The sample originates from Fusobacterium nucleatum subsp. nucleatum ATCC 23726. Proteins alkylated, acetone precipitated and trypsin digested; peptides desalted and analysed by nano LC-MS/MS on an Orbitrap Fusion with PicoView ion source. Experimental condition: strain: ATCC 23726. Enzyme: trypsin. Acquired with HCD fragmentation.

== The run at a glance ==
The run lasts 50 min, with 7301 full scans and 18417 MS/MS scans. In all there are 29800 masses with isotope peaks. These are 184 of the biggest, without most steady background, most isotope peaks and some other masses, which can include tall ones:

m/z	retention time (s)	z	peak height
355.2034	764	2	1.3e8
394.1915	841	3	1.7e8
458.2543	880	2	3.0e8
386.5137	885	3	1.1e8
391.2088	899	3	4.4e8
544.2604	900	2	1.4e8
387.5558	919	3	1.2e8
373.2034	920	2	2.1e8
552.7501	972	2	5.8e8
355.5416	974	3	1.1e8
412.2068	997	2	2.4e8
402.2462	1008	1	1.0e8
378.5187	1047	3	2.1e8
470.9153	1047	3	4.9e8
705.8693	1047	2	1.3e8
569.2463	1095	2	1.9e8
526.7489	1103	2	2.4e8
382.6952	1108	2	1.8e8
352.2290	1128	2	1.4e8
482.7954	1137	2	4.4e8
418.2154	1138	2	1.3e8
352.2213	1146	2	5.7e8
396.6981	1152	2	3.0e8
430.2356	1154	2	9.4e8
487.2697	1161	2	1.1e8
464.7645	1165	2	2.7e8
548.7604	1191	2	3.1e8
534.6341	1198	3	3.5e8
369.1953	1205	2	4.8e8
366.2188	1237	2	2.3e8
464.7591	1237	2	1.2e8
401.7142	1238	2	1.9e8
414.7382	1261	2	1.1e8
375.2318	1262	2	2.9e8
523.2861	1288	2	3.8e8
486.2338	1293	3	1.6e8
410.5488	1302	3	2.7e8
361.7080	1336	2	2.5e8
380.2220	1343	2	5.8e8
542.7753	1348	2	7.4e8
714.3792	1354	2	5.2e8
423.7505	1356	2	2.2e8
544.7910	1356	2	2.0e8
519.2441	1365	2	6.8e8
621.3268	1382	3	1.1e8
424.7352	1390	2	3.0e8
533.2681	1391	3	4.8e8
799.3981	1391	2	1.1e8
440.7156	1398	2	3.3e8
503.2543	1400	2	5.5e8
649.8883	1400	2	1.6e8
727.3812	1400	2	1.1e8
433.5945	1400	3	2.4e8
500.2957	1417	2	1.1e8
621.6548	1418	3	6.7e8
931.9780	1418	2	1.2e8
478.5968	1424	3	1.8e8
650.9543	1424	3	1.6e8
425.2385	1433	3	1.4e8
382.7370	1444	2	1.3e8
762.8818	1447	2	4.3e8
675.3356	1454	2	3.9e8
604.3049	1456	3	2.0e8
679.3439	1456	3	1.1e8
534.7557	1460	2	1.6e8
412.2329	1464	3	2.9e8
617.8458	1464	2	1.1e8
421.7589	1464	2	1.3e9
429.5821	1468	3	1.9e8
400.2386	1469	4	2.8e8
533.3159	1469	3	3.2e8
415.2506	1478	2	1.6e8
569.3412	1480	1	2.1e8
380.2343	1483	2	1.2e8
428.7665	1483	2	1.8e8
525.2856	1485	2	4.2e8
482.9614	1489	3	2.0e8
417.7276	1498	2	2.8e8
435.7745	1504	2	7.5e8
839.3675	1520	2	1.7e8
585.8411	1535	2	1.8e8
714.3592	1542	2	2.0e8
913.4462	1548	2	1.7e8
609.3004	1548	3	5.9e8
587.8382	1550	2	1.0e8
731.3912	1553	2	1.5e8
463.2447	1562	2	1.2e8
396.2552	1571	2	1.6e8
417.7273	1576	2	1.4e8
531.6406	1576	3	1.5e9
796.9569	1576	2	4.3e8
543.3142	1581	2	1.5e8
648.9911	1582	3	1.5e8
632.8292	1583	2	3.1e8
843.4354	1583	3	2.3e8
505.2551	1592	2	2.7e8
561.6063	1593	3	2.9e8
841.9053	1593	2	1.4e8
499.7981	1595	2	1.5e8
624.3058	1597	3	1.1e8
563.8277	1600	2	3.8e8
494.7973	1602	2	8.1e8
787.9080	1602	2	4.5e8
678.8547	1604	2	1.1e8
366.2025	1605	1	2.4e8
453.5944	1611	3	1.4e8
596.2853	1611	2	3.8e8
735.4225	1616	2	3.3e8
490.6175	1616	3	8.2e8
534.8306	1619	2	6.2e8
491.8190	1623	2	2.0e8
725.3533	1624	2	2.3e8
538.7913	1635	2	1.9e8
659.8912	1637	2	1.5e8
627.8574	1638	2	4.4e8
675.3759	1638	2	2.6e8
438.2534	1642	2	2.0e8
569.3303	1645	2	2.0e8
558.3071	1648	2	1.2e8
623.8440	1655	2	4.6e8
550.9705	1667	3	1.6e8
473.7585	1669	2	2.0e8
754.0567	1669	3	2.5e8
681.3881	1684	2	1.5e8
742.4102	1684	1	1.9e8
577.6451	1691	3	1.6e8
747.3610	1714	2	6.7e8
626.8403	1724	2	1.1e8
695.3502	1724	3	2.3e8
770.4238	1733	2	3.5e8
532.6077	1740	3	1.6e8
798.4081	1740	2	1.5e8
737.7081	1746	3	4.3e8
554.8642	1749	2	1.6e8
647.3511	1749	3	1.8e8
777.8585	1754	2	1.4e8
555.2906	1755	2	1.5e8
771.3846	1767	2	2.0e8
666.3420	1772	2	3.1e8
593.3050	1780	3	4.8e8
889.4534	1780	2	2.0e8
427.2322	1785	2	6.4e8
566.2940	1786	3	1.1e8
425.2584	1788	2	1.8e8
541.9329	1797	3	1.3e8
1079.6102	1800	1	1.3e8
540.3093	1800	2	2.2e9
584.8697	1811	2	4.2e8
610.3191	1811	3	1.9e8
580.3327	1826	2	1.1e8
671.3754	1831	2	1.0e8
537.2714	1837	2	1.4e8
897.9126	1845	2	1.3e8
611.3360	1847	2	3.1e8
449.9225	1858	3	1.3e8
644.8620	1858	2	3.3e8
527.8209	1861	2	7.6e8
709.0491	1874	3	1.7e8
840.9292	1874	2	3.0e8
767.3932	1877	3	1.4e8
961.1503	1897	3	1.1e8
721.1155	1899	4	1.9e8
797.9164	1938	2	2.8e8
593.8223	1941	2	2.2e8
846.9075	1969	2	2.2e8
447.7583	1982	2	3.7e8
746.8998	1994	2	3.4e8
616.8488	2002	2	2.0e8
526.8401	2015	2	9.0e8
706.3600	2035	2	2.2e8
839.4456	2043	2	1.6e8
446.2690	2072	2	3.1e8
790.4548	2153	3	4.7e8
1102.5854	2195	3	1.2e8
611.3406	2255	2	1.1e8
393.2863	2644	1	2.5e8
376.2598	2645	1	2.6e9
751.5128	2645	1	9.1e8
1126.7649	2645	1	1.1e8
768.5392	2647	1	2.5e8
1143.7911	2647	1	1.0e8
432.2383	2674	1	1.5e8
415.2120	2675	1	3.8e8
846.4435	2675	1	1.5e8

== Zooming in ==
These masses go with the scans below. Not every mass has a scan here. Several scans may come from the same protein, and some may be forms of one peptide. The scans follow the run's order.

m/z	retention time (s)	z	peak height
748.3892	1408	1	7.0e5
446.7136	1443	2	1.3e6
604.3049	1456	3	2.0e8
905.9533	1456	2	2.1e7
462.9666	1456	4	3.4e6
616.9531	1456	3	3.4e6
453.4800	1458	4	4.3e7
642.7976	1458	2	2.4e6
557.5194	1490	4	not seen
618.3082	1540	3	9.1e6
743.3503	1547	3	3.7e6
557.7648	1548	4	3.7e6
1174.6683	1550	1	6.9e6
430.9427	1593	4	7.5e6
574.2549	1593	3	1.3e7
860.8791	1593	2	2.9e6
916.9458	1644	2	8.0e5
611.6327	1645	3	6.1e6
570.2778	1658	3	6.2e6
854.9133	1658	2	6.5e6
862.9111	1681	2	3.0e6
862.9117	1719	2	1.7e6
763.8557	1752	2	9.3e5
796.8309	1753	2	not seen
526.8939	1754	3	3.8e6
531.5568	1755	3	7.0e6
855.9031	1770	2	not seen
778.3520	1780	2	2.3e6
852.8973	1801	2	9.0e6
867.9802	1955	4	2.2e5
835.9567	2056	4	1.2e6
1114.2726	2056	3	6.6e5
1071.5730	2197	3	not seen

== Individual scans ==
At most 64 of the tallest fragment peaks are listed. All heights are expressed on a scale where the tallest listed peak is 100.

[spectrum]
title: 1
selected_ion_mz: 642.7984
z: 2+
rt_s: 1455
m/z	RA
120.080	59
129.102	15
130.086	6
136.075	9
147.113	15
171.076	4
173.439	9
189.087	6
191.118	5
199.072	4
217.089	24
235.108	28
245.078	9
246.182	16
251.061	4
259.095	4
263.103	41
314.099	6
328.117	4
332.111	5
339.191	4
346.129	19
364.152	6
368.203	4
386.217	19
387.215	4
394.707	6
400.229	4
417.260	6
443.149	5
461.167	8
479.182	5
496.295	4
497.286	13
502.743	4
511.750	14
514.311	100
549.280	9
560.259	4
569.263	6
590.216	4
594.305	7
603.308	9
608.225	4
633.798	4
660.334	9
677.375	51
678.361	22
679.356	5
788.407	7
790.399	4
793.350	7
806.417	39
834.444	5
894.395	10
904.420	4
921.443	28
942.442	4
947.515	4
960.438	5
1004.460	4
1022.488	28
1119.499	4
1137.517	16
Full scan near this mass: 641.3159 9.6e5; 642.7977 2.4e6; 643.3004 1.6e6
Fragment assignments: y1+ 147.113, y3+ 417.260, y4+ 514.311, y5+ 677.375, y5++ 339.191, y6+ 806.417, y7+ 921.443, y8+ 1022.488, y8++ 511.750, y9+ 1137.517, y9++ 569.263, b2+ 263.103, b3+ 364.152, b4+ 479.182, b5+ 608.225, y1-H2O+ 129.102, y1-NH3+ 130.086, y3-NH3+ 400.229, y4-NH3+ 497.286, y6-H2O+ 788.407, y6-H2O++ 394.707, y7-NH3+ 904.420, y8-H2O++ 502.743, y9-H2O+ 1119.499, y9-H2O++ 560.259, b4-H2O+ 461.167, b5-H2O+ 590.216, a2+ 235.108, prec-H2O++ 633.798, internal DE 245.078, internal DTD-H2O 314.099, internal DTD 332.111, internal PNR 368.203, immonium F 120.080, immonium Y 136.075
First choice: FDTDEYPNRK
Confidence in the match: 99%
Protein: Acetyl-CoA C-acetyltransferase (atoB, D5RE94)

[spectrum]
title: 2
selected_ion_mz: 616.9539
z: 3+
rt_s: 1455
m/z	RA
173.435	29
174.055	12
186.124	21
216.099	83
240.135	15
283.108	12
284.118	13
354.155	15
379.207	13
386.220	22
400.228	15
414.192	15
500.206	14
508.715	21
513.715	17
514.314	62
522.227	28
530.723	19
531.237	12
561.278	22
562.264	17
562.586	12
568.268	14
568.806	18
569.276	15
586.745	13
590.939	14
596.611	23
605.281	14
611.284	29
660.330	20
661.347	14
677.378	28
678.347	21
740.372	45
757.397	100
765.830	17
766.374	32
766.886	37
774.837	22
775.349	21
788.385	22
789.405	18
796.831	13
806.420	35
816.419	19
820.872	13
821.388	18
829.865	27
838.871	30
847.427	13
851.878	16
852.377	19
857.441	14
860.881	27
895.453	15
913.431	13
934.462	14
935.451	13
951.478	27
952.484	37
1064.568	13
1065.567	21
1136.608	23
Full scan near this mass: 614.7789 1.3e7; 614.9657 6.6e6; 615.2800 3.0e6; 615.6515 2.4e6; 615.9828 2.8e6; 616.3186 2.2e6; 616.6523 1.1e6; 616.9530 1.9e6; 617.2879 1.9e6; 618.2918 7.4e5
Compared with scan 1, this peptide measures about 564.26 Da heavier. The two peak together, so the shorter may have broken off the longer in the ion source. Shared peaks include scan 1's y4+, y5+ and y6+.
Fragment assignments: y4+ 514.314, y5+ 677.378, y6+ 806.420, y8++ 530.723, y14++ 860.881, b2+ 186.124, b9++ 522.227, b10++ 586.745, b14++ 851.878, y3-NH3+ 400.228, y14-NH3++ 852.377, b9-NH3++ 513.715, prec-NH3+++ 611.284
First choice: KGDIIFDTDEYPNRK and a calcium ion in place of two protons (+37.947 Da), position not fixed by the fragments
Confidence in the match: 90%
Protein: Acetyl-CoA C-acetyltransferase (atoB, D5RE94)

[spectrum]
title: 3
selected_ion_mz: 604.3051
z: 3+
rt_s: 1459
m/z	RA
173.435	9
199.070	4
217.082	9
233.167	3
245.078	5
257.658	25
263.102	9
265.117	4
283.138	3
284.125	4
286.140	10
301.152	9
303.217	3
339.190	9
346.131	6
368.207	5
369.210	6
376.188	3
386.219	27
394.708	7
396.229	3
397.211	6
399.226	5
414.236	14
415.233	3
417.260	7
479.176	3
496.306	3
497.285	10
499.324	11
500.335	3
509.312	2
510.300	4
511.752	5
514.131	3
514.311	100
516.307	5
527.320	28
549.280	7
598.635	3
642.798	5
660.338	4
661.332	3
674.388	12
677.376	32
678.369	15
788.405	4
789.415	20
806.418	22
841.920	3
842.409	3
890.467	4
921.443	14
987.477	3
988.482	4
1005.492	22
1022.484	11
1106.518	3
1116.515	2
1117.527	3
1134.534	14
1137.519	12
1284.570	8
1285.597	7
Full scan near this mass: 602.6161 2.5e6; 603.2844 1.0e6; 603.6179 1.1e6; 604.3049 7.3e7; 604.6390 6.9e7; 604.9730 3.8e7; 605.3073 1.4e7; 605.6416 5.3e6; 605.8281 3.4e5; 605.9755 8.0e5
Compared with scan 2, this peptide measures about 37.95 Da lighter. The peaks in common include that scan's y4+, y5+ and y6+. Shifted by that mass, divided by the ion's charge: that scan's y8++ to 511.752.
Fragment assignments: y2+ 303.217, y3+ 417.260, y4+ 514.311, y4++ 257.658, y5+ 677.376, y5++ 339.190, y6+ 806.418, y7+ 921.443, y8+ 1022.484, y8++ 511.752, y9+ 1137.519, y10++ 642.798, b3+ 301.152, b4+ 414.236, b5+ 527.320, b6+ 674.388, b7+ 789.415, b8+ 890.467, b9+ 1005.492, b10+ 1134.534, y4-NH3+ 497.285, y6-H2O+ 788.405, y6-H2O++ 394.708, b3-H2O+ 283.138, b3-NH3+ 284.125, b4-H2O+ 396.229, b4-NH3+ 397.211, b5-H2O+ 509.312, b9-H2O+ 987.477, b10-H2O+ 1116.515, a5+ 499.324, prec-NH3+++ 598.635, internal DT-H2O 199.070, internal DT 217.082, internal DE 245.078, internal FD 263.102, internal GDI 286.140, internal PNR 368.207, internal IFD 376.188, internal GDII 399.226, internal FDTD 479.176, b10-H2O+ M+1 1117.527
First choice: KGDIIFDTDEYPNRK
Confidence in the match: 99%
Protein: Acetyl-CoA C-acetyltransferase (atoB, D5RE94)

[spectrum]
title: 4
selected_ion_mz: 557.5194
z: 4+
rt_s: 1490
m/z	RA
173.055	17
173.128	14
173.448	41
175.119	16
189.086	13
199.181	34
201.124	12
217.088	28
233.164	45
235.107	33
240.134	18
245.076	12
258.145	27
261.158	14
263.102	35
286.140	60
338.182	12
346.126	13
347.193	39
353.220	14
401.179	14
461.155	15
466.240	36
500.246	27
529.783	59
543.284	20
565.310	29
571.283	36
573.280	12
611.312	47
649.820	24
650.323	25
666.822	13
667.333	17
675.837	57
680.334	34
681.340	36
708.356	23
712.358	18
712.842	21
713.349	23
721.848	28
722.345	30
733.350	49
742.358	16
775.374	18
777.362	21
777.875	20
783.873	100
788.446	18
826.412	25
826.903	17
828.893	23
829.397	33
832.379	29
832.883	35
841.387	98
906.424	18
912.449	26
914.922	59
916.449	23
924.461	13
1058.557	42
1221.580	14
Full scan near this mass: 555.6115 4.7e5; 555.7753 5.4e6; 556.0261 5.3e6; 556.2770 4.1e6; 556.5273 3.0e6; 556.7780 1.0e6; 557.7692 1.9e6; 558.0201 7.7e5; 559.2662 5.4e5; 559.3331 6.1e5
Fragment assignments: y3+ 347.193, y9+ 1058.557, y9++ 529.783, y10++ 611.312, y11++ 675.837, y12++ 733.350, y13++ 783.873, y14++ 841.387, y15++ 914.922, b2+ 173.055, b3+ 286.140, y14-H2O++ 832.379, a3+ 258.145, internal IF-CO 233.164, internal FD-CO 235.107, internal DE 245.076, internal IF 261.158, internal FD 263.102, internal TDE 346.126, internal DTDE 461.155, y14-H2O++ M+1 832.883
First choice: GDIIFDTDEYPNRKTDAEK
Confidence in the match: 99%
Protein: Acetyl-CoA C-acetyltransferase (atoB, D5RE94)

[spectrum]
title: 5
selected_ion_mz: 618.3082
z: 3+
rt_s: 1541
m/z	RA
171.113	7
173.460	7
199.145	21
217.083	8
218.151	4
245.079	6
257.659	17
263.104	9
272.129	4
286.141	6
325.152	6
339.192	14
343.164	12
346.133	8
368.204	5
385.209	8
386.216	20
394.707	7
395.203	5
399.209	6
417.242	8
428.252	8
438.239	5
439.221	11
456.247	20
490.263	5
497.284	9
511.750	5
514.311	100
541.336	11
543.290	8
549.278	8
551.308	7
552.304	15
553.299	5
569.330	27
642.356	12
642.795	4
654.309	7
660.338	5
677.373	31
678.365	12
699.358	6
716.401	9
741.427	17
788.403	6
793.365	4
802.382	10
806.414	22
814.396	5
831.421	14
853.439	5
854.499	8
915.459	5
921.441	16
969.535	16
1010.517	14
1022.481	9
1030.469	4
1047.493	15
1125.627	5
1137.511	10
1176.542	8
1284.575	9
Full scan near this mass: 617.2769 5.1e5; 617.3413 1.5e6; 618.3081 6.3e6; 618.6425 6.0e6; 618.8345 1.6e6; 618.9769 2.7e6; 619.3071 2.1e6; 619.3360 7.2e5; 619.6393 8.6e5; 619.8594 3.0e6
Against scan 3, the neutral mass is about 42.01 Da heavier. Recurring here: scan 3's y5+, y5++, y6+, y7+, y8+, y8++, y9+ and y10++. Shifted by that mass: that scan's b3+ to 343.164, b4+ to 456.247, b5+ to 569.330, b6+ to 716.401, b7+ to 831.421.
Fragment assignments: y4+ 514.311, y4++ 257.659, y5+ 677.373, y5++ 339.192, y6+ 806.414, y7+ 921.441, y8+ 1022.481, y8++ 511.750, y9+ 1137.511, y10+ 1284.575, y10++ 642.795, b1+ 171.113, b3+ 343.164, b4+ 456.247, b5+ 569.330, b6+ 716.401, b7+ 831.421, b9+ 1047.493, b10+ 1176.542, y4-NH3+ 497.284, y5-NH3+ 660.338, y6-H2O+ 788.403, y6-H2O++ 394.707, y6-NH3++ 395.203, b3-H2O+ 325.152, b4-H2O+ 438.239, b4-NH3+ 439.221, b5-H2O+ 551.308, b5-NH3+ 552.304, b6-NH3+ 699.358, b7-NH3+ 814.396, b8-NH3+ 915.459, b9-NH3+ 1030.469, a4+ 428.252, a5+ 541.336, internal DT 217.083, internal DE 245.079, internal FD 263.104, internal GDI 286.141, internal PNR 368.204
First choice: (+42.01)-KGDIIFDTDEYPNRK
Confidence in the match: 90%
Protein: Acetyl-CoA C-acetyltransferase (atoB, D5RE94)

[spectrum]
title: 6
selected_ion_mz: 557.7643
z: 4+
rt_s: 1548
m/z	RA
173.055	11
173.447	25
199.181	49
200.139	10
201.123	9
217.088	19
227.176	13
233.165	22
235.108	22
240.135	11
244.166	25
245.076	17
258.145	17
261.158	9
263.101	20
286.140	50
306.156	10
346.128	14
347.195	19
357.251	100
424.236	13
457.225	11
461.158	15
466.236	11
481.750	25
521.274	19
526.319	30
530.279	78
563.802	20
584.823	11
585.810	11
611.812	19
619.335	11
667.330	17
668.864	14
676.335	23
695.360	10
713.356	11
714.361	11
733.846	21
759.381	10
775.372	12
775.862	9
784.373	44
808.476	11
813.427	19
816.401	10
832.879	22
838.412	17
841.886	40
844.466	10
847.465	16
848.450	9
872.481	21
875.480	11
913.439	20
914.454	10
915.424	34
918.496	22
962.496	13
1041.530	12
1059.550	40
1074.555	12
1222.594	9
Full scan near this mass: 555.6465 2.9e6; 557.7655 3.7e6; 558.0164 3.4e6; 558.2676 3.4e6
Compared with scan 4, this peptide measures about 0.98 Da heavier. Shared peaks include scan 4's b2+, b3+ and y3+. Moved by the same mass, divided by the ion's charge: that scan's y9+ to 1059.550, y9++ to 530.279, y10++ to 611.812, y11++ to 676.335, y12++ to 733.846.
Fragment assignments: y3+ 347.195, y7+ 847.465, y7++ 424.236, y8+ 962.496, y8++ 481.750, y9+ 1059.550, y9++ 530.279, y10+ 1222.594, y10++ 611.812, y11++ 676.335, y12++ 733.846, y13++ 784.373, y14++ 841.886, y15++ 915.424, b2+ 173.055, b3+ 286.140, y9-H2O+ 1041.530, y9-H2O++ 521.274, y11-H2O++ 667.330, y13-H2O++ 775.372, y13-NH3++ 775.862, y14-H2O++ 832.879, a3+ 258.145, internal II-CO 199.181, internal II 227.176, internal DE 245.076, internal TDE 346.128
First choice: GDIIFDTDEYPN(+0.98)RKTDAEK
Confidence in the match: 98%
Protein: Acetyl-CoA C-acetyltransferase (atoB, D5RE94)

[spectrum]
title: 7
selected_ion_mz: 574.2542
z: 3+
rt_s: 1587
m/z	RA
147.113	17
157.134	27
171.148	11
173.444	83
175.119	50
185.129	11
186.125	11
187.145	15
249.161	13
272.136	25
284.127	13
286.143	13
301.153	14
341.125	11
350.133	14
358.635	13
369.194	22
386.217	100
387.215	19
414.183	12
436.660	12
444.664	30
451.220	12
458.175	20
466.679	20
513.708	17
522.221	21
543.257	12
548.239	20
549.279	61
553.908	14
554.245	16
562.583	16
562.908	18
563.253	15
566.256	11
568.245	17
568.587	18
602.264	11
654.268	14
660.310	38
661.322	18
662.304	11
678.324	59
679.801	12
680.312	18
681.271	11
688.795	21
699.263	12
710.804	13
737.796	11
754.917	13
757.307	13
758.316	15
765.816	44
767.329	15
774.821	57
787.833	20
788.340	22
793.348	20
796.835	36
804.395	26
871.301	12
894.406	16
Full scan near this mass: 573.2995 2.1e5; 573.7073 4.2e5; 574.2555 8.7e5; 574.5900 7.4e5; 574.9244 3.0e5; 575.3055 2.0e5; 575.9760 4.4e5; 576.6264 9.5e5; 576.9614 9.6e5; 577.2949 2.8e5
Compared with scan 2, this peptide measures about 128.10 Da lighter. The peaks in common include that scan's b2+ and b9++. Moved by the same mass, divided by the ion's charge: that scan's y4+ to 386.217 (y3+ here), y5+ to 549.279 (y4+ here), y6+ to 678.324 (y5+ here), y14++ to 796.835 (y13++ here).
Fragment assignments: y1+ 175.119, y3+ 386.217, y4+ 549.279, y5+ 678.324, y6+ 793.348, y7+ 894.406, y10++ 654.268, y11++ 710.804, y13++ 796.835, b2+ 186.125, b3+ 301.153, b7++ 414.183, b9++ 522.221, y2-NH3+ 272.136, y3-NH3+ 369.194, y5-H2O+ 660.310, y13-H2O++ 787.833, b3-NH3+ 284.127, b9-NH3++ 513.708, prec-H2O+++ 568.245, prec-NH3+++ 568.587, internal GDI 286.143, y13-H2O++ M+1 788.340
First choice: KGDIIFDTDEYPNR, carrying a calcium ion in place of two protons (+37.947 Da) at an undetermined site
Confidence in the match: 90%
Protein: Acetyl-CoA C-acetyltransferase (atoB, D5RE94)

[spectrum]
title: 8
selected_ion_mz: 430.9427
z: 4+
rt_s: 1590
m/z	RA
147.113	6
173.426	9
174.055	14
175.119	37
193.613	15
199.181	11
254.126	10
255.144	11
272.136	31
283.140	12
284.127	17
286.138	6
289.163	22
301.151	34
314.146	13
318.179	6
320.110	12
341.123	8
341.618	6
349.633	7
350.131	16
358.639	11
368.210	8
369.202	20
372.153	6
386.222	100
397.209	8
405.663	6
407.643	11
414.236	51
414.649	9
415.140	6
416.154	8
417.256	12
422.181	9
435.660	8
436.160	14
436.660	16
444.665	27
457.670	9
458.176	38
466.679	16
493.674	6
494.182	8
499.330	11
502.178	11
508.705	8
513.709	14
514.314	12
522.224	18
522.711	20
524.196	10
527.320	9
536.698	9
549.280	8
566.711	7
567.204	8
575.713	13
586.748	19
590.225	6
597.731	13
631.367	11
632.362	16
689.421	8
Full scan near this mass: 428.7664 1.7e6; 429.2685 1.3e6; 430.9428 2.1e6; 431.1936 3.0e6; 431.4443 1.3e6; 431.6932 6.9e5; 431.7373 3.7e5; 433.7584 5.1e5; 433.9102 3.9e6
Same neutral mass as scan 7, in a different charge state and at about the same time. A modification may sit on another residue here, which would move the fragments between the two sites. Recurring here: scan 7's b3+, y1+, y3+ and y4+.
Fragment assignments: y1+ 175.119, y2+ 289.163, y3+ 386.222, y3++ 193.613, y4+ 549.280, y5++ 358.639, y6++ 416.154, y7++ 466.679, y8++ 524.196, y9++ 597.731, b3+ 301.151, b4+ 414.236, b5+ 527.320, b10++ 586.748, y2-NH3+ 272.136, y5-H2O++ 349.633, y5-NH3++ 350.131, y6-NH3++ 407.643, y7-H2O++ 457.670, b3-H2O+ 283.140, b3-NH3+ 284.127, b4-NH3+ 397.209, a5+ 499.330
First choice: KGDIIFDTDEYPNR, carrying a calcium ion in place of two protons (+37.947 Da) at an undetermined site
Confidence in the match: 90%
Protein: Acetyl-CoA C-acetyltransferase (atoB, D5RE94)

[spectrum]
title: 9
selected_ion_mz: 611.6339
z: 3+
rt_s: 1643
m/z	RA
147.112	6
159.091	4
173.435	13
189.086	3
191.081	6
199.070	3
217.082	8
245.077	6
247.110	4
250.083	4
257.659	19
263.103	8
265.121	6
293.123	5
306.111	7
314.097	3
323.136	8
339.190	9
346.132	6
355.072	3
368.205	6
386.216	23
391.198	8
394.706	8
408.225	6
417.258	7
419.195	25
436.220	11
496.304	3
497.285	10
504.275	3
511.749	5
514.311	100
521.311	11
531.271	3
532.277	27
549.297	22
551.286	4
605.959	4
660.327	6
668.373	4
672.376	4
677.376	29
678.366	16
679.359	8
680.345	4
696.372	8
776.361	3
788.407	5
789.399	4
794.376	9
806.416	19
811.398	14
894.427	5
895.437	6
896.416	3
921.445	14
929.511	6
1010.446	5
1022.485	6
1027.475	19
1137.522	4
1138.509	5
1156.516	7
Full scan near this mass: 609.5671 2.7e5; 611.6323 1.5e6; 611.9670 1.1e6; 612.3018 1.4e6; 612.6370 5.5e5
Compared with scan 3, this peptide measures about 21.99 Da heavier. Recurring here: that scan's y4++, y5+, y5++, y6+, y7+, y8+, y8++ and y9+. Moved by the same mass: scan 3's b3+ to 323.136, b4+ to 436.220, b5+ to 549.297, b6+ to 696.372, b7+ to 811.398.
Fragment assignments: y1+ 147.112, y3+ 417.258, y4+ 514.311, y4++ 257.659, y5+ 677.376, y5++ 339.190, y6+ 806.416, y7+ 921.445, y8+ 1022.485, y8++ 511.749, y9+ 1137.522, b3+ 323.136, b4+ 436.220, b5+ 549.297, b6+ 696.372, b7+ 811.398, b9+ 1027.475, b10+ 1156.516, y4-H2O+ 496.304, y4-NH3+ 497.285, y6-H2O+ 788.407, y6-NH3+ 789.399, y6-H2O++ 394.706, b3-NH3+ 306.111, b4-NH3+ 419.195, b5-NH3+ 532.277, b6-H2O+ 678.366, b7-NH3+ 794.376, b8-H2O+ 894.427, b9-NH3+ 1010.446, b10-H2O+ 1138.509, a4+ 408.225, a5+ 521.311, a6+ 668.373, prec-NH3+++ 605.959, internal DT-CO 189.086, internal DT-H2O 199.070, internal DT 217.082, internal DE 245.077, internal FD 263.103, internal PNR 368.205, internal YPNR 531.271, b8-H2O+ M+1 895.437
First choice: KGDIIFDTDEYPNRK and a sodium ion in place of a proton (+21.982 Da), position not fixed by the fragments
Confidence in the match: 90%
Protein: Acetyl-CoA C-acetyltransferase (atoB, D5RE94)

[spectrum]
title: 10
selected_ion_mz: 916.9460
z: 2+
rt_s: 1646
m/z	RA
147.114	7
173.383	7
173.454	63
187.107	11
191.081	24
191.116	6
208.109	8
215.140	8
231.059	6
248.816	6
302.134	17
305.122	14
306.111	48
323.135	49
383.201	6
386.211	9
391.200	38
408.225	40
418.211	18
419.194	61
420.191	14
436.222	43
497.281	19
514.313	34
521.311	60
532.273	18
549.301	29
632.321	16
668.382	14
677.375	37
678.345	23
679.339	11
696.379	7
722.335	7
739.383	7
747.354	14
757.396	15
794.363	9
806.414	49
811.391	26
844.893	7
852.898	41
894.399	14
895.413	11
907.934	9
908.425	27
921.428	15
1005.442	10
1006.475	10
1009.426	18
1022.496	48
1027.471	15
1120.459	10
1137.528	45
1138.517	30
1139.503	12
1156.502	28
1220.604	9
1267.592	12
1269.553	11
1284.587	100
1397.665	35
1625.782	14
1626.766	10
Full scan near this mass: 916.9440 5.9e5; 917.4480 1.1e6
The same neutral mass and time as scan 9, whose b9+, b10+, y4+, y5+, y6+, y7+, y8+ and y9+ are here too. So this is probably the same peptide, though this scan can't settle it alone.
Fragment assignments: none
First choice: not identified

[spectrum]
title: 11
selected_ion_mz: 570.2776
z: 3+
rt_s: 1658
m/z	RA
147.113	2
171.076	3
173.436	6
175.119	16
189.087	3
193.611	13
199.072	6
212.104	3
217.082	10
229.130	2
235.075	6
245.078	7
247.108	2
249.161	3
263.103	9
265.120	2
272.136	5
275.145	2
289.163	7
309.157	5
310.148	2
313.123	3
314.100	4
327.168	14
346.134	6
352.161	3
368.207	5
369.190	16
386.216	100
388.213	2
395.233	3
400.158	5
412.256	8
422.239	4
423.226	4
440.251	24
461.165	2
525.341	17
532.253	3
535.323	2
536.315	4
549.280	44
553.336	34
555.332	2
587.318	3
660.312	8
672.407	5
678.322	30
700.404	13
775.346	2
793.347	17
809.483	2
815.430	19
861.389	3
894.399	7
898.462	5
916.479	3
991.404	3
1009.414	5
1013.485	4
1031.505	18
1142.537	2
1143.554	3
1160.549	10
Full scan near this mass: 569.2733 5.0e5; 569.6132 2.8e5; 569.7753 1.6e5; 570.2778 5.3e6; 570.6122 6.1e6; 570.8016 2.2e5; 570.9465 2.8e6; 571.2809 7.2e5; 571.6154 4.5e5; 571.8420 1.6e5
Relative to scan 7, the neutral mass is about 11.93 Da lighter. Shared peaks include scan 7's y1+, y3+, y4+, y5+, y6+ and y7+.
Fragment assignments: y1+ 175.119, y2+ 289.163, y3+ 386.216, y3++ 193.611, y4+ 549.280, y4++ 275.145, y5+ 678.322, y6+ 793.347, y7+ 894.399, b3+ 327.168, b4+ 440.251, b5+ 553.336, b6+ 700.404, b7+ 815.430, b8+ 916.479, b9+ 1031.505, b10+ 1160.549, y2-NH3+ 272.136, y3-H2O+ 368.207, y3-NH3+ 369.190, y4-NH3+ 532.253, y5-H2O+ 660.312, y6-H2O+ 775.346, b3-H2O+ 309.157, b4-H2O+ 422.239, b4-NH3+ 423.226, b5-H2O+ 535.323, b8-H2O+ 898.462, b10-H2O+ 1142.537, a4+ 412.256, a5+ 525.341, a6+ 672.407, internal DT-CO 189.087, internal DT-H2O 199.072, internal PN 212.104, internal DT 217.082, internal DE 245.078, internal FD 263.103
First choice: (+26.02)-KGDIIFDTDEYPNR
Confidence in the match: 90%
Protein: Acetyl-CoA C-acetyltransferase (atoB, D5RE94)

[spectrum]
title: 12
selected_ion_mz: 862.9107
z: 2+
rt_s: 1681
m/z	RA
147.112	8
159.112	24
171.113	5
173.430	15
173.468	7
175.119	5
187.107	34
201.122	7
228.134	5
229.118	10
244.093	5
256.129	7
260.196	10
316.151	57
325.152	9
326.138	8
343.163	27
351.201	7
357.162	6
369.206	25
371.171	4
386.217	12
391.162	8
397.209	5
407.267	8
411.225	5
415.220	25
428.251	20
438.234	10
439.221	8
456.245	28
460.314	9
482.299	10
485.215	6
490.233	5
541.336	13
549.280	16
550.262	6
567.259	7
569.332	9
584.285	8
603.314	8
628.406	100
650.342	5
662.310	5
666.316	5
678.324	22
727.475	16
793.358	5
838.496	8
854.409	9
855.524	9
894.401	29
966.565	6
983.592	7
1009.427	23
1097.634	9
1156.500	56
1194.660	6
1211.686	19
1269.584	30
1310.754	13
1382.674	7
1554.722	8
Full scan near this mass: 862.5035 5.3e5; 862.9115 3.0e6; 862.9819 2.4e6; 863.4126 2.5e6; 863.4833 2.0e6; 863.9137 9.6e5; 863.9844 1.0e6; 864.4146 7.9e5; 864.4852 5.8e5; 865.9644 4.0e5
Compared with scan 5, the neutral mass is about 128.10 Da lighter. Recurring here: that scan's b1+, b3+, b4+ and b5+. Shifted by that mass: that scan's y4+ to 386.217 (y3+ here), y5+ to 549.280 (y4+ here), y6+ to 678.324 (y5+ here), y7+ to 793.358 (y6+ here), y8+ to 894.401 (y7+ here).
Fragment assignments: y1+ 175.119, y3+ 386.217, y4+ 549.280, y5+ 678.324, y6+ 793.358, y7+ 894.401, y8+ 1009.427, y9+ 1156.500, y10+ 1269.584, y11+ 1382.674, y13+ 1554.722, b1+ 171.113, b2+ 228.134, b3+ 343.163, b4+ 456.245, b5+ 569.332, b3-H2O+ 325.152, b3-NH3+ 326.138, b4-H2O+ 438.234, b4-NH3+ 439.221, a4+ 428.251, a5+ 541.336, prec-NH3++ 854.409
First choice: (+42.01)-KGDIIFDTDEYPNR
Confidence in the match: 90%
Protein: Acetyl-CoA C-acetyltransferase (atoB, D5RE94)

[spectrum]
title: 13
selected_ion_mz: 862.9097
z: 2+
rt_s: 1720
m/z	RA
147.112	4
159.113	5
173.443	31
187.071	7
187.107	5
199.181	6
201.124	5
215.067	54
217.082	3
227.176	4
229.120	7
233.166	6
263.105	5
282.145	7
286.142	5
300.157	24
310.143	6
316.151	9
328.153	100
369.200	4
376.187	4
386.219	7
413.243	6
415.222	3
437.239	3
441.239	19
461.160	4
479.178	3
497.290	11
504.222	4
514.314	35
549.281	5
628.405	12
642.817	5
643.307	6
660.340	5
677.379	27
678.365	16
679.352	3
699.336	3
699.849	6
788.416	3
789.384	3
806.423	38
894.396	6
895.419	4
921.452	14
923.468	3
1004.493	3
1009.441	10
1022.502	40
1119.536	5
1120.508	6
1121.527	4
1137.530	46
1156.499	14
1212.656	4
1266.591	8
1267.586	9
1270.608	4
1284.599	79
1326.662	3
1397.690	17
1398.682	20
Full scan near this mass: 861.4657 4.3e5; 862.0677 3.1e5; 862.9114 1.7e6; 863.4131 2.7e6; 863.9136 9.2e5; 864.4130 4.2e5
Relative to scan 5, this peptide measures about 128.10 Da lighter. The peaks in common include scan 5's y4+, y5+, y6+, y7+, y8+, y9+ and y10+. Shifted by that mass: that scan's b3+ to 215.067 (b2+ here), b4+ to 328.153 (b3+ here), b5+ to 441.239 (b4+ here).
Fragment assignments: y1+ 147.112, y4+ 514.314, y5+ 677.379, y6+ 806.423, y7+ 921.452, y8+ 1022.502, y9+ 1137.530, y10+ 1284.599, y11+ 1397.690, y11++ 699.336, b2+ 215.067, b3+ 328.153, b4+ 441.239, y4-NH3+ 497.290, y6-H2O+ 788.416, y8-H2O+ 1004.493, y9-NH3+ 1120.508, y10-H2O+ 1266.591, y10-NH3+ 1267.586, b3-H2O+ 310.143, a2+ 187.071, a3+ 300.157, a4+ 413.243, internal II-CO 199.181, internal DI-CO 201.124, internal DT 217.082, internal II 227.176, internal DI 229.120, internal FD 263.105, internal IFD 376.187, internal FDTD 479.178, y11+ M+1 1398.682
First choice: (+42.01)-GDIIFDTDEYPNRK
Confidence in the match: 85%
Other possibilities: something unlisted [15%]
Protein: Acetyl-CoA C-acetyltransferase (atoB, D5RE94)

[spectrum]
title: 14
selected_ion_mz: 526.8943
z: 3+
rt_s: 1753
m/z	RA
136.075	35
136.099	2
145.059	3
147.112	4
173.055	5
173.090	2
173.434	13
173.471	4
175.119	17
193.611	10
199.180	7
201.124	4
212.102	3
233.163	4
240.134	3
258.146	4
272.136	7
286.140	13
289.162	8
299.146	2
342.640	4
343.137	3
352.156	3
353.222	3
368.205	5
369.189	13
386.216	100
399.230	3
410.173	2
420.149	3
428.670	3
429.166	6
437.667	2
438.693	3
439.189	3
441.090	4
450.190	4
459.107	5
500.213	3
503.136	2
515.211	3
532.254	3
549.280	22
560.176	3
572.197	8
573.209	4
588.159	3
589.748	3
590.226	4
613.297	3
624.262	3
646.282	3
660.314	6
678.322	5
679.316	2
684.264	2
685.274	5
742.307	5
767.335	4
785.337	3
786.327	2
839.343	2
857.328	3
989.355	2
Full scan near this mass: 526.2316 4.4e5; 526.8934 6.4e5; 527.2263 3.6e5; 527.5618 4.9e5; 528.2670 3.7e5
Against scan 11, the neutral mass is about 130.15 Da lighter. Recurring here: that scan's y1+, y2+, y3+, y3++, y4+ and y5+. Shifted by that mass: scan 11's b7+ to 685.274 (b6+ here), b8+ to 786.327 (b7+ here).
Fragment assignments: y1+ 175.119, y2+ 289.162, y3+ 386.216, y3++ 193.611, y4+ 549.280, y5+ 678.322, b2+ 173.055, b3+ 286.140, b4+ 399.230, b6+ 685.274, b7+ 786.327, y2-NH3+ 272.136, y3-H2O+ 368.205, y3-NH3+ 369.189, y4-NH3+ 532.254, y5-H2O+ 660.314, y7-H2O++ 438.693, y7-NH3++ 439.189, a2+ 145.059, a3+ 258.146, internal PN 212.102, internal FD(+23.96)TD 503.136, immonium Y 136.075
First choice: GDIIFDTDEYPNR + an aluminium ion in place of three protons (+23.958 Da) (site open)
Confidence in the match: 90%
Protein: Acetyl-CoA C-acetyltransferase (atoB, D5RE94)

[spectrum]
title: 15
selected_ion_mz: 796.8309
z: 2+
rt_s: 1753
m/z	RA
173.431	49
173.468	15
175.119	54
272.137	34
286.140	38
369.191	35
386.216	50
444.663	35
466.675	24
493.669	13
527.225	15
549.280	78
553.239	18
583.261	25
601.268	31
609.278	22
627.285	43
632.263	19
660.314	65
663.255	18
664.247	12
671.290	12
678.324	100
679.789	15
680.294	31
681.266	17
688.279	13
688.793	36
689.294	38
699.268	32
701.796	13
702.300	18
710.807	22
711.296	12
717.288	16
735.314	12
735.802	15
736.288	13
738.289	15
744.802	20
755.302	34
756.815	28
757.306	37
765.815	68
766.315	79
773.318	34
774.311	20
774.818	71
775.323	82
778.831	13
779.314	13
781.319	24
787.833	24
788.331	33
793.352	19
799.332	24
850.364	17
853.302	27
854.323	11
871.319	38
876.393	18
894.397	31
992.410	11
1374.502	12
Compared with scan 7, the neutral mass is about 128.09 Da lighter. The peaks in common include scan 7's y1+, y3+, y4+, y5+, y6+, y7+ and y11++.
Fragment assignments: y1+ 175.119, y3+ 386.216, y4+ 549.280, y5+ 678.324, y6+ 793.352, y7+ 894.397, y11++ 710.807, b3+ 286.140, b6+ 699.268, y2-NH3+ 272.137, y3-NH3+ 369.191, y5-H2O+ 660.314, y7-H2O+ 876.393, y11-H2O++ 701.796, y11-NH3++ 702.300, prec-H2O++ 787.833, prec-H2O++ M+1 788.331
First choice: GDIIFDTDEYPNR and a calcium ion in place of two protons (+37.947 Da), position not fixed by the fragments
Confidence in the match: 90%
Protein: Acetyl-CoA C-acetyltransferase (atoB, D5RE94)

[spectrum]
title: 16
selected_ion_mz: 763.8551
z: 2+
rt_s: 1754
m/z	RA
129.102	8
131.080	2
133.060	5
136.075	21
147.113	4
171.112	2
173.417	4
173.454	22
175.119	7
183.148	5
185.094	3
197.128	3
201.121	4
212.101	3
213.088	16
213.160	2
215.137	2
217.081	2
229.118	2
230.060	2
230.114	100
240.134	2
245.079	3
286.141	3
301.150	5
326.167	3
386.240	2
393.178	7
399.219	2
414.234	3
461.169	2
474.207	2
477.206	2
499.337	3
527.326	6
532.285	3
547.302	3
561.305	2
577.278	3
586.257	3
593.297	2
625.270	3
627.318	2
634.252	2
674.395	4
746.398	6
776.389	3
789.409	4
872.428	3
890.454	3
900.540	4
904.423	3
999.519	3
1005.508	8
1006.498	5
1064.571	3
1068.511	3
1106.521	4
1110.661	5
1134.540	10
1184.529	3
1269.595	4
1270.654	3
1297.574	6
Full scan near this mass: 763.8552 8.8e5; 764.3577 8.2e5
Relative to scan 3, this peptide measures about 284.20 Da lighter. Shared peaks include that scan's b3+, b4+, b5+, b6+, b7+, b8+, b9+ and b10+. Shifted by that mass: that scan's y3+ to 133.060 (y1+ here), y4+ to 230.114 (y2+ here), y5+ to 393.178 (y3+ here).
Fragment assignments: y1+ 133.060, y2+ 230.114, y3+ 393.178, b3+ 301.150, b4+ 414.234, b5+ 527.326, b6+ 674.395, b7+ 789.409, b8+ 890.454, b9+ 1005.508, b10+ 1134.540, b11+ 1297.574, y2-NH3+ 213.088, a4+ 386.240, a11+ 1269.595, internal DI-CO 201.121, internal DT 217.081, internal DI 229.118, internal DE 245.079, internal GDI 286.141, immonium Y 136.075
First choice: KGDIIFDTDEYPN
Confidence in the match: 99%
Protein: Acetyl-CoA C-acetyltransferase (atoB, D5RE94)

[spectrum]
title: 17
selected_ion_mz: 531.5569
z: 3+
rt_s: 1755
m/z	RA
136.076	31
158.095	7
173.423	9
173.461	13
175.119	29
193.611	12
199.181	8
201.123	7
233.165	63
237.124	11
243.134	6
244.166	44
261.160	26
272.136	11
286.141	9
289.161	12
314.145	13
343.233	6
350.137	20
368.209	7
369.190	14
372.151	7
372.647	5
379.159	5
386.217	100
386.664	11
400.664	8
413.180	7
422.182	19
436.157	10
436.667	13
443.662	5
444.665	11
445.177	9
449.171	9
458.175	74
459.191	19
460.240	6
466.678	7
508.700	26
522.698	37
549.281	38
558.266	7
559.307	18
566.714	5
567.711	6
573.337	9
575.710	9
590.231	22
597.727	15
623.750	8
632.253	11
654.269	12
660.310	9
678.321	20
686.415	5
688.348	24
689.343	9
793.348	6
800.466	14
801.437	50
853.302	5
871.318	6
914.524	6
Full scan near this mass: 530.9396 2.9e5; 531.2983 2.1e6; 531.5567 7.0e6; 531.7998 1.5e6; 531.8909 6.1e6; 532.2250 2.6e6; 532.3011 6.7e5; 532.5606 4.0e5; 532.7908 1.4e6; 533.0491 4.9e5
The same neutral mass as scan 15, at another charge and at about the same time. Recurring here: scan 15's b3+, y1+, y3+, y4+, y5+ and y6+.
Fragment assignments: y1+ 175.119, y2+ 289.161, y3+ 386.217, y3++ 193.611, y4+ 549.281, y5+ 678.321, y6+ 793.348, y9++ 597.727, y10++ 654.269, b3+ 286.141, y1-NH3+ 158.095, y2-NH3+ 272.136, y3-NH3+ 369.190, y5-H2O+ 660.310, immonium Y 136.076
First choice: GDIIFDTDEYPNR and a calcium ion in place of two protons (+37.947 Da), position not fixed by the fragments
Confidence in the match: 90%
Protein: Acetyl-CoA C-acetyltransferase (atoB, D5RE94)

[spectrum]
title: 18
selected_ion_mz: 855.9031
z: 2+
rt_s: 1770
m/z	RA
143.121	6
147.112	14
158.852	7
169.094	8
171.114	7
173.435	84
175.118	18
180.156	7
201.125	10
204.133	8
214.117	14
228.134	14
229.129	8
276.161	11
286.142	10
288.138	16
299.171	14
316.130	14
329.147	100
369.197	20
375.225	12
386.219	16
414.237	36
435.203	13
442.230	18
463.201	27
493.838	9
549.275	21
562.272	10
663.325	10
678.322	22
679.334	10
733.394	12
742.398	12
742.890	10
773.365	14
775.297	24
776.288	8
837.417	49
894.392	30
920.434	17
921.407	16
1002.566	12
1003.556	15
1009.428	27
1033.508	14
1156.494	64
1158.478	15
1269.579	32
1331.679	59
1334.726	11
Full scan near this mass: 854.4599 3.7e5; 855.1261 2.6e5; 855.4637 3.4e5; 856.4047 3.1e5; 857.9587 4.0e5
Compared with scan 11, this peptide measures about 1.98 Da heavier. The peaks in common include scan 11's y1+, y3+, y4+, y5+ and y7+. Shifted by that mass: that scan's b3+ to 329.147, b4+ to 442.230.
Fragment assignments: y1+ 175.118, y3+ 386.219, y4+ 549.275, y5+ 678.322, y7+ 894.392, y8+ 1009.428, y9+ 1156.494, y10+ 1269.579, b2+ 214.117, b3+ 329.147, b4+ 442.230, a4+ 414.237, internal GDI 286.142
First choice: K(+27.99)GDIIFDTDEYPNR
Confidence in the match: 85%
Other possibilities: something unlisted [15%]
Protein: Acetyl-CoA C-acetyltransferase (atoB, D5RE94)

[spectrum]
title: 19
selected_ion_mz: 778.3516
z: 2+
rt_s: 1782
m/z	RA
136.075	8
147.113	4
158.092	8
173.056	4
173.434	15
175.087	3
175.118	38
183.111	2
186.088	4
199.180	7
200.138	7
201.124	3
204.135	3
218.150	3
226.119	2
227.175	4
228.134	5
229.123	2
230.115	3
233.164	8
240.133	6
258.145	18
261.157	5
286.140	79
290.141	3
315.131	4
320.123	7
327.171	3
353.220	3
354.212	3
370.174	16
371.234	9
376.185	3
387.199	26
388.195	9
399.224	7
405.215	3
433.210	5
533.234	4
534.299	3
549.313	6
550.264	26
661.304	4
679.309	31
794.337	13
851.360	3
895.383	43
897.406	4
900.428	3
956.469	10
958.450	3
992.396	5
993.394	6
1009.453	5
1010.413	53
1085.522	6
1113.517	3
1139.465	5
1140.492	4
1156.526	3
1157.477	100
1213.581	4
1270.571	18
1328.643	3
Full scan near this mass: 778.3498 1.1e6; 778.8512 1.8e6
Against scan 6, this peptide measures about 672.34 Da lighter. Shared peaks include that scan's b2+ and b3+. Shifted by that mass: scan 6's y10+ to 550.264 (y4+ here).
Fragment assignments: y1+ 175.118, y2+ 290.141, y3+ 387.199, y4+ 550.264, y5+ 679.309, y6+ 794.337, y7+ 895.383, y8+ 1010.413, y9+ 1157.477, y10+ 1270.571, b2+ 173.056, b3+ 286.140, b4+ 399.224, y1-NH3+ 158.092, y3-NH3+ 370.174, y4-NH3+ 533.234, y5-H2O+ 661.304, y8-H2O+ 992.396, y8-NH3+ 993.394, y9-H2O+ 1139.465, a3+ 258.145, internal II-CO 199.180, internal II 227.175, internal IFD 376.185, immonium Y 136.075
First choice: GDIIFDTDEYPN(+0.98)R
Confidence in the match: 99%
Protein: Acetyl-CoA C-acetyltransferase (atoB, D5RE94)

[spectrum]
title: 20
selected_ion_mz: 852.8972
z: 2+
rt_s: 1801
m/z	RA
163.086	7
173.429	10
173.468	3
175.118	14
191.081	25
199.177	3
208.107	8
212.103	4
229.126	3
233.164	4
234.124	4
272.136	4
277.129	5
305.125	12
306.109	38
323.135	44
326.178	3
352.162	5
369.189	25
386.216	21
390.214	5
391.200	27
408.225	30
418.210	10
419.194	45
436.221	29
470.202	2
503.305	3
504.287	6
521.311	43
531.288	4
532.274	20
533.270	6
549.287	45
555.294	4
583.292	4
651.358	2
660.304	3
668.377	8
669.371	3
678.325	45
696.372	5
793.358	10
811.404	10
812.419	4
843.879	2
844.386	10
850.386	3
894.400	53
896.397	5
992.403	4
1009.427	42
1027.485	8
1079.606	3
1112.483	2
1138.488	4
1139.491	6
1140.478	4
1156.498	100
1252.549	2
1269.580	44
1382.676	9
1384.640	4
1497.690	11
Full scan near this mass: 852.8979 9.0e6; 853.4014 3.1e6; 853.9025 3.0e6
Fragment assignments: none
First choice: none found

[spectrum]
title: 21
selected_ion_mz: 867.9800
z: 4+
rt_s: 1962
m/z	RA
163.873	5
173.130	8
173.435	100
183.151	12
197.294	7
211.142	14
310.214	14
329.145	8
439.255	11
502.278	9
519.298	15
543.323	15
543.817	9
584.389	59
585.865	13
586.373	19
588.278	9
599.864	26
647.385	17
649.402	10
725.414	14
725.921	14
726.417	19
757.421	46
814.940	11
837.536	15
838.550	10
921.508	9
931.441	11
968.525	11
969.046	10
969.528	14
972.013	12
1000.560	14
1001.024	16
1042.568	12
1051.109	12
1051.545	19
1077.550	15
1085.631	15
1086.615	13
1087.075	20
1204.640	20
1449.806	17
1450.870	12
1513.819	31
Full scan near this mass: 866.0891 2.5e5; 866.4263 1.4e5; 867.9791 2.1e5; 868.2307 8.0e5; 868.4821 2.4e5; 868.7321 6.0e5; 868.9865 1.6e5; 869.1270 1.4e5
Fragment assignments: y5+ 584.389, y8+ 837.536, y9+ 1000.560, y11+ 1204.640, y14+ 1513.819, y14++ 757.421, y15++ 814.940, y19++ 972.013, b4+ 519.298, b5+ 647.385, b9+ 1085.631, b9++ 543.323, b10++ 599.864, b11++ 649.402, y14-CH4SO++ 725.414, y22-H2O++ 1077.550, b6-H2O+ 726.417, b19-H2O++ 969.528, internal PLV 310.214, internal GGVD 329.145, internal PLVE 439.255, y14-CH4SO++ M+1 725.921
First choice: KYNLKPLVEIVATGTGGVDPLVM(+15.99)GM(+31.99)GPVPAIRK
Confidence in the match: 40%
Other possibilities: something unlisted [60%]
Protein: Acetyl-CoA C-acetyltransferase (atoB, D5RE94), if the peptide is right

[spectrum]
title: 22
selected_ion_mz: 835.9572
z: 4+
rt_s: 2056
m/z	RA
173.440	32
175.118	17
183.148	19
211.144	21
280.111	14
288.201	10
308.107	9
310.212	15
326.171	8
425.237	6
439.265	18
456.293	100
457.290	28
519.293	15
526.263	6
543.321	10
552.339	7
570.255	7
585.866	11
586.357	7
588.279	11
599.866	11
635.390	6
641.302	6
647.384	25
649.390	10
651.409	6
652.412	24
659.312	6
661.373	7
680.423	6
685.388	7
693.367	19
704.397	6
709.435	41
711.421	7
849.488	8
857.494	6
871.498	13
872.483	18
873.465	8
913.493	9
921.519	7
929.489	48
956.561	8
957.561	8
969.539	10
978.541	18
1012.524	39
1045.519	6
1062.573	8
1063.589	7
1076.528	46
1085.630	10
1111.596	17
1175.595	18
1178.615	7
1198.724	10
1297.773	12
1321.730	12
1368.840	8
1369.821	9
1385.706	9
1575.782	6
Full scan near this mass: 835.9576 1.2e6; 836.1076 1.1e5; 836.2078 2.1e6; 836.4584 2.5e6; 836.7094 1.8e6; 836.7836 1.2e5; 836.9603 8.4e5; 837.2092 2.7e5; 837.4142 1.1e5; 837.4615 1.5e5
Fragment assignments: y1+ 175.118, y2+ 288.201, y4+ 456.293, y6+ 652.412, y7+ 709.435, y8+ 872.483, y9+ 929.489, y10+ 1076.528, y11+ 1175.595, y13+ 1385.706, y13++ 693.367, b4+ 519.293, b5+ 647.384, b9+ 1085.630, b9++ 543.321, b10+ 1198.724, b10++ 599.866, b11+ 1297.773, b11++ 649.390, b12+ 1368.840, b17++ 871.498, b19++ 978.541, y4-NH3+ 439.265, y6-NH3+ 635.390, y10-CH4SO+ 1012.524, y11-CH4SO+ 1111.596, y13-CH4SO+ 1321.730, y13-CH4SO++ 661.373, b19-H2O++ 969.539, internal PL-CO 183.148, internal PL 211.144, internal PLV 310.212, internal DPL 326.171, internal VDPL 425.237, internal PLVEI 552.339, internal PLVEIV 651.409
First choice: KYNLKPLVEIVATGTGGVDPLVM(+15.99)GM(+31.99)GPVPAIR
Confidence in the match: 85%
Other possibilities: something unlisted [15%]
Protein: Acetyl-CoA C-acetyltransferase (atoB, D5RE94)

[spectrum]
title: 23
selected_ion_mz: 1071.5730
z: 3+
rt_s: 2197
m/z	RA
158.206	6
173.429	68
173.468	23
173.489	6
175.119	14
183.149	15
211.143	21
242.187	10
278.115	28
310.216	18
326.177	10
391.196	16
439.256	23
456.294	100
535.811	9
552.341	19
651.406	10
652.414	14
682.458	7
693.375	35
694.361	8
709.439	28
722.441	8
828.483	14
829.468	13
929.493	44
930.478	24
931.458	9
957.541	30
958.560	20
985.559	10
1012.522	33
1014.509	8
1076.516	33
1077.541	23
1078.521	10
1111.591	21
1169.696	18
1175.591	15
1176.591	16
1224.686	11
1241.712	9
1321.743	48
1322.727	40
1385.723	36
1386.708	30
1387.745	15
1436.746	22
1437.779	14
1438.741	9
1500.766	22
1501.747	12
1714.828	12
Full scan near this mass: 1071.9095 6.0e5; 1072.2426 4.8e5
Compared with scan 22, the neutral mass is about 128.10 Da lighter. The peaks in common include scan 22's y4+, y6+, y7+, y9+, y10+, y11+, y13+ and y13++. Moved by the same mass, divided by the ion's charge: scan 22's b4+ to 391.196 (b3+ here), b9+ to 957.541 (b8+ here), b10++ to 535.811 (b9++ here), b11+ to 1169.696 (b10+ here).
Fragment assignments: y1+ 175.119, y4+ 456.294, y6+ 652.414, y7+ 709.439, y9+ 929.493, y10+ 1076.516, y11+ 1175.591, y13+ 1385.723, y13++ 693.375, y14+ 1500.766, b2+ 278.115, b3+ 391.196, b7+ 828.483, b8+ 957.541, b9++ 535.811, b10+ 1169.696, y10-CH4SO+ 1012.522, y11-CH4SO+ 1111.591, y12-CH4SO+ 1224.686, internal PL-CO 183.149, internal PL 211.143, internal LK 242.187, internal PLVE 439.256, internal PLVEI 552.341, internal PLVEIV 651.406, y11+ M+1 1176.591
First choice: YNLKPLVEIVATGTGGVDPLVM(+15.99)GM(+31.99)GPVPAIR
Confidence in the match: 90%
Protein: Acetyl-CoA C-acetyltransferase (atoB, D5RE94)

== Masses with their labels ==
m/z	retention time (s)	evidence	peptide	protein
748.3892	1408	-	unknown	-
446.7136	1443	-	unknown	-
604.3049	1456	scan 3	KGDIIFDTDEYPNRK	atoB
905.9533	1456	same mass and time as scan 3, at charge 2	KGDIIFDTDEYPNRK	atoB
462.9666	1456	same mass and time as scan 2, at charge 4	KGDIIFDTDEYPNRK with a calcium ion in place of two protons (+37.947 Da) (unlocalised)	atoB
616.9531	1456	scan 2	KGDIIFDTDEYPNRK and a calcium ion in place of two protons (+37.947 Da), position not fixed by the fragments	atoB
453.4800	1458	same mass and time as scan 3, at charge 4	KGDIIFDTDEYPNRK	atoB
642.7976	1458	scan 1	FDTDEYPNRK	atoB
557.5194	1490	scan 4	GDIIFDTDEYPNRKTDAEK	atoB
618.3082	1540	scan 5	(+42.01)-KGDIIFDTDEYPNRK	atoB
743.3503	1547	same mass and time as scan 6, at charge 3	GDIIFDTDEYPN(+0.98)RKTDAEK	atoB
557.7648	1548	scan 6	GDIIFDTDEYPN(+0.98)RKTDAEK	atoB
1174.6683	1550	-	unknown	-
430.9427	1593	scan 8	KGDIIFDTDEYPNR + a calcium ion in place of two protons (+37.947 Da) (site open)	atoB
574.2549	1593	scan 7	KGDIIFDTDEYPNR with a calcium ion in place of two protons (+37.947 Da) (unlocalised)	atoB
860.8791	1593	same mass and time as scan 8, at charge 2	KGDIIFDTDEYPNR and a calcium ion in place of two protons (+37.947 Da), position not fixed by the fragments	atoB
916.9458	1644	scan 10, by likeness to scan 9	KGDIIFDTDEYPNRK and a sodium ion in place of a proton (+21.982 Da), position not fixed by the fragments	atoB
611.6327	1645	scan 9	KGDIIFDTDEYPNRK with a sodium ion in place of a proton (+21.982 Da); the site is not settled	atoB
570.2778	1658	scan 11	(+26.02)-KGDIIFDTDEYPNR	atoB
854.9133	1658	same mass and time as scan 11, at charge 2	(+26.02)-KGDIIFDTDEYPNR	atoB
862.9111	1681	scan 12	(+42.01)-KGDIIFDTDEYPNR	atoB
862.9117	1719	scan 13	(+42.01)-GDIIFDTDEYPNRK	atoB
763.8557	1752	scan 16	KGDIIFDTDEYPN	atoB
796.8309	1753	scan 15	GDIIFDTDEYPNR + a calcium ion in place of two protons (+37.947 Da) (site open)	atoB
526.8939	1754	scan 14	GDIIFDTDEYPNR and an aluminium ion in place of three protons (+23.958 Da), position not fixed by the fragments	atoB
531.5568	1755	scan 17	GDIIFDTDEYPNR and a calcium ion in place of two protons (+37.947 Da), position not fixed by the fragments	atoB
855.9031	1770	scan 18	K(+27.99)GDIIFDTDEYPNR	atoB
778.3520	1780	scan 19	GDIIFDTDEYPN(+0.98)R	atoB
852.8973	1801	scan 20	unknown	-
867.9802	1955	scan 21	KYNLKPLVEIVATGTGGVDPLVM(+15.99)GM(+31.99)GPVPAIRK (only a guess)	atoB, if the peptide is right
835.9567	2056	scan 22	KYNLKPLVEIVATGTGGVDPLVM(+15.99)GM(+31.99)GPVPAIR	atoB
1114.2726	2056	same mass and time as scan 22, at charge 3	KYNLKPLVEIVATGTGGVDPLVM(+15.99)GM(+31.99)GPVPAIR	atoB
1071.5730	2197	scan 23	YNLKPLVEIVATGTGGVDPLVM(+15.99)GM(+31.99)GPVPAIR	atoB

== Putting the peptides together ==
- Scans 1, 2, 3, 4, 5, 6, 7, 8, 9, 11, 12, 13, 14, 15, 16, 17, 18, 19, 22 and 23: 9 peptides of Acetyl-CoA C-acetyltransferase (atoB, D5RE94). These scans cover residues 209-228 and 267-298 of its 402 residues. Scan 21 may belong here too.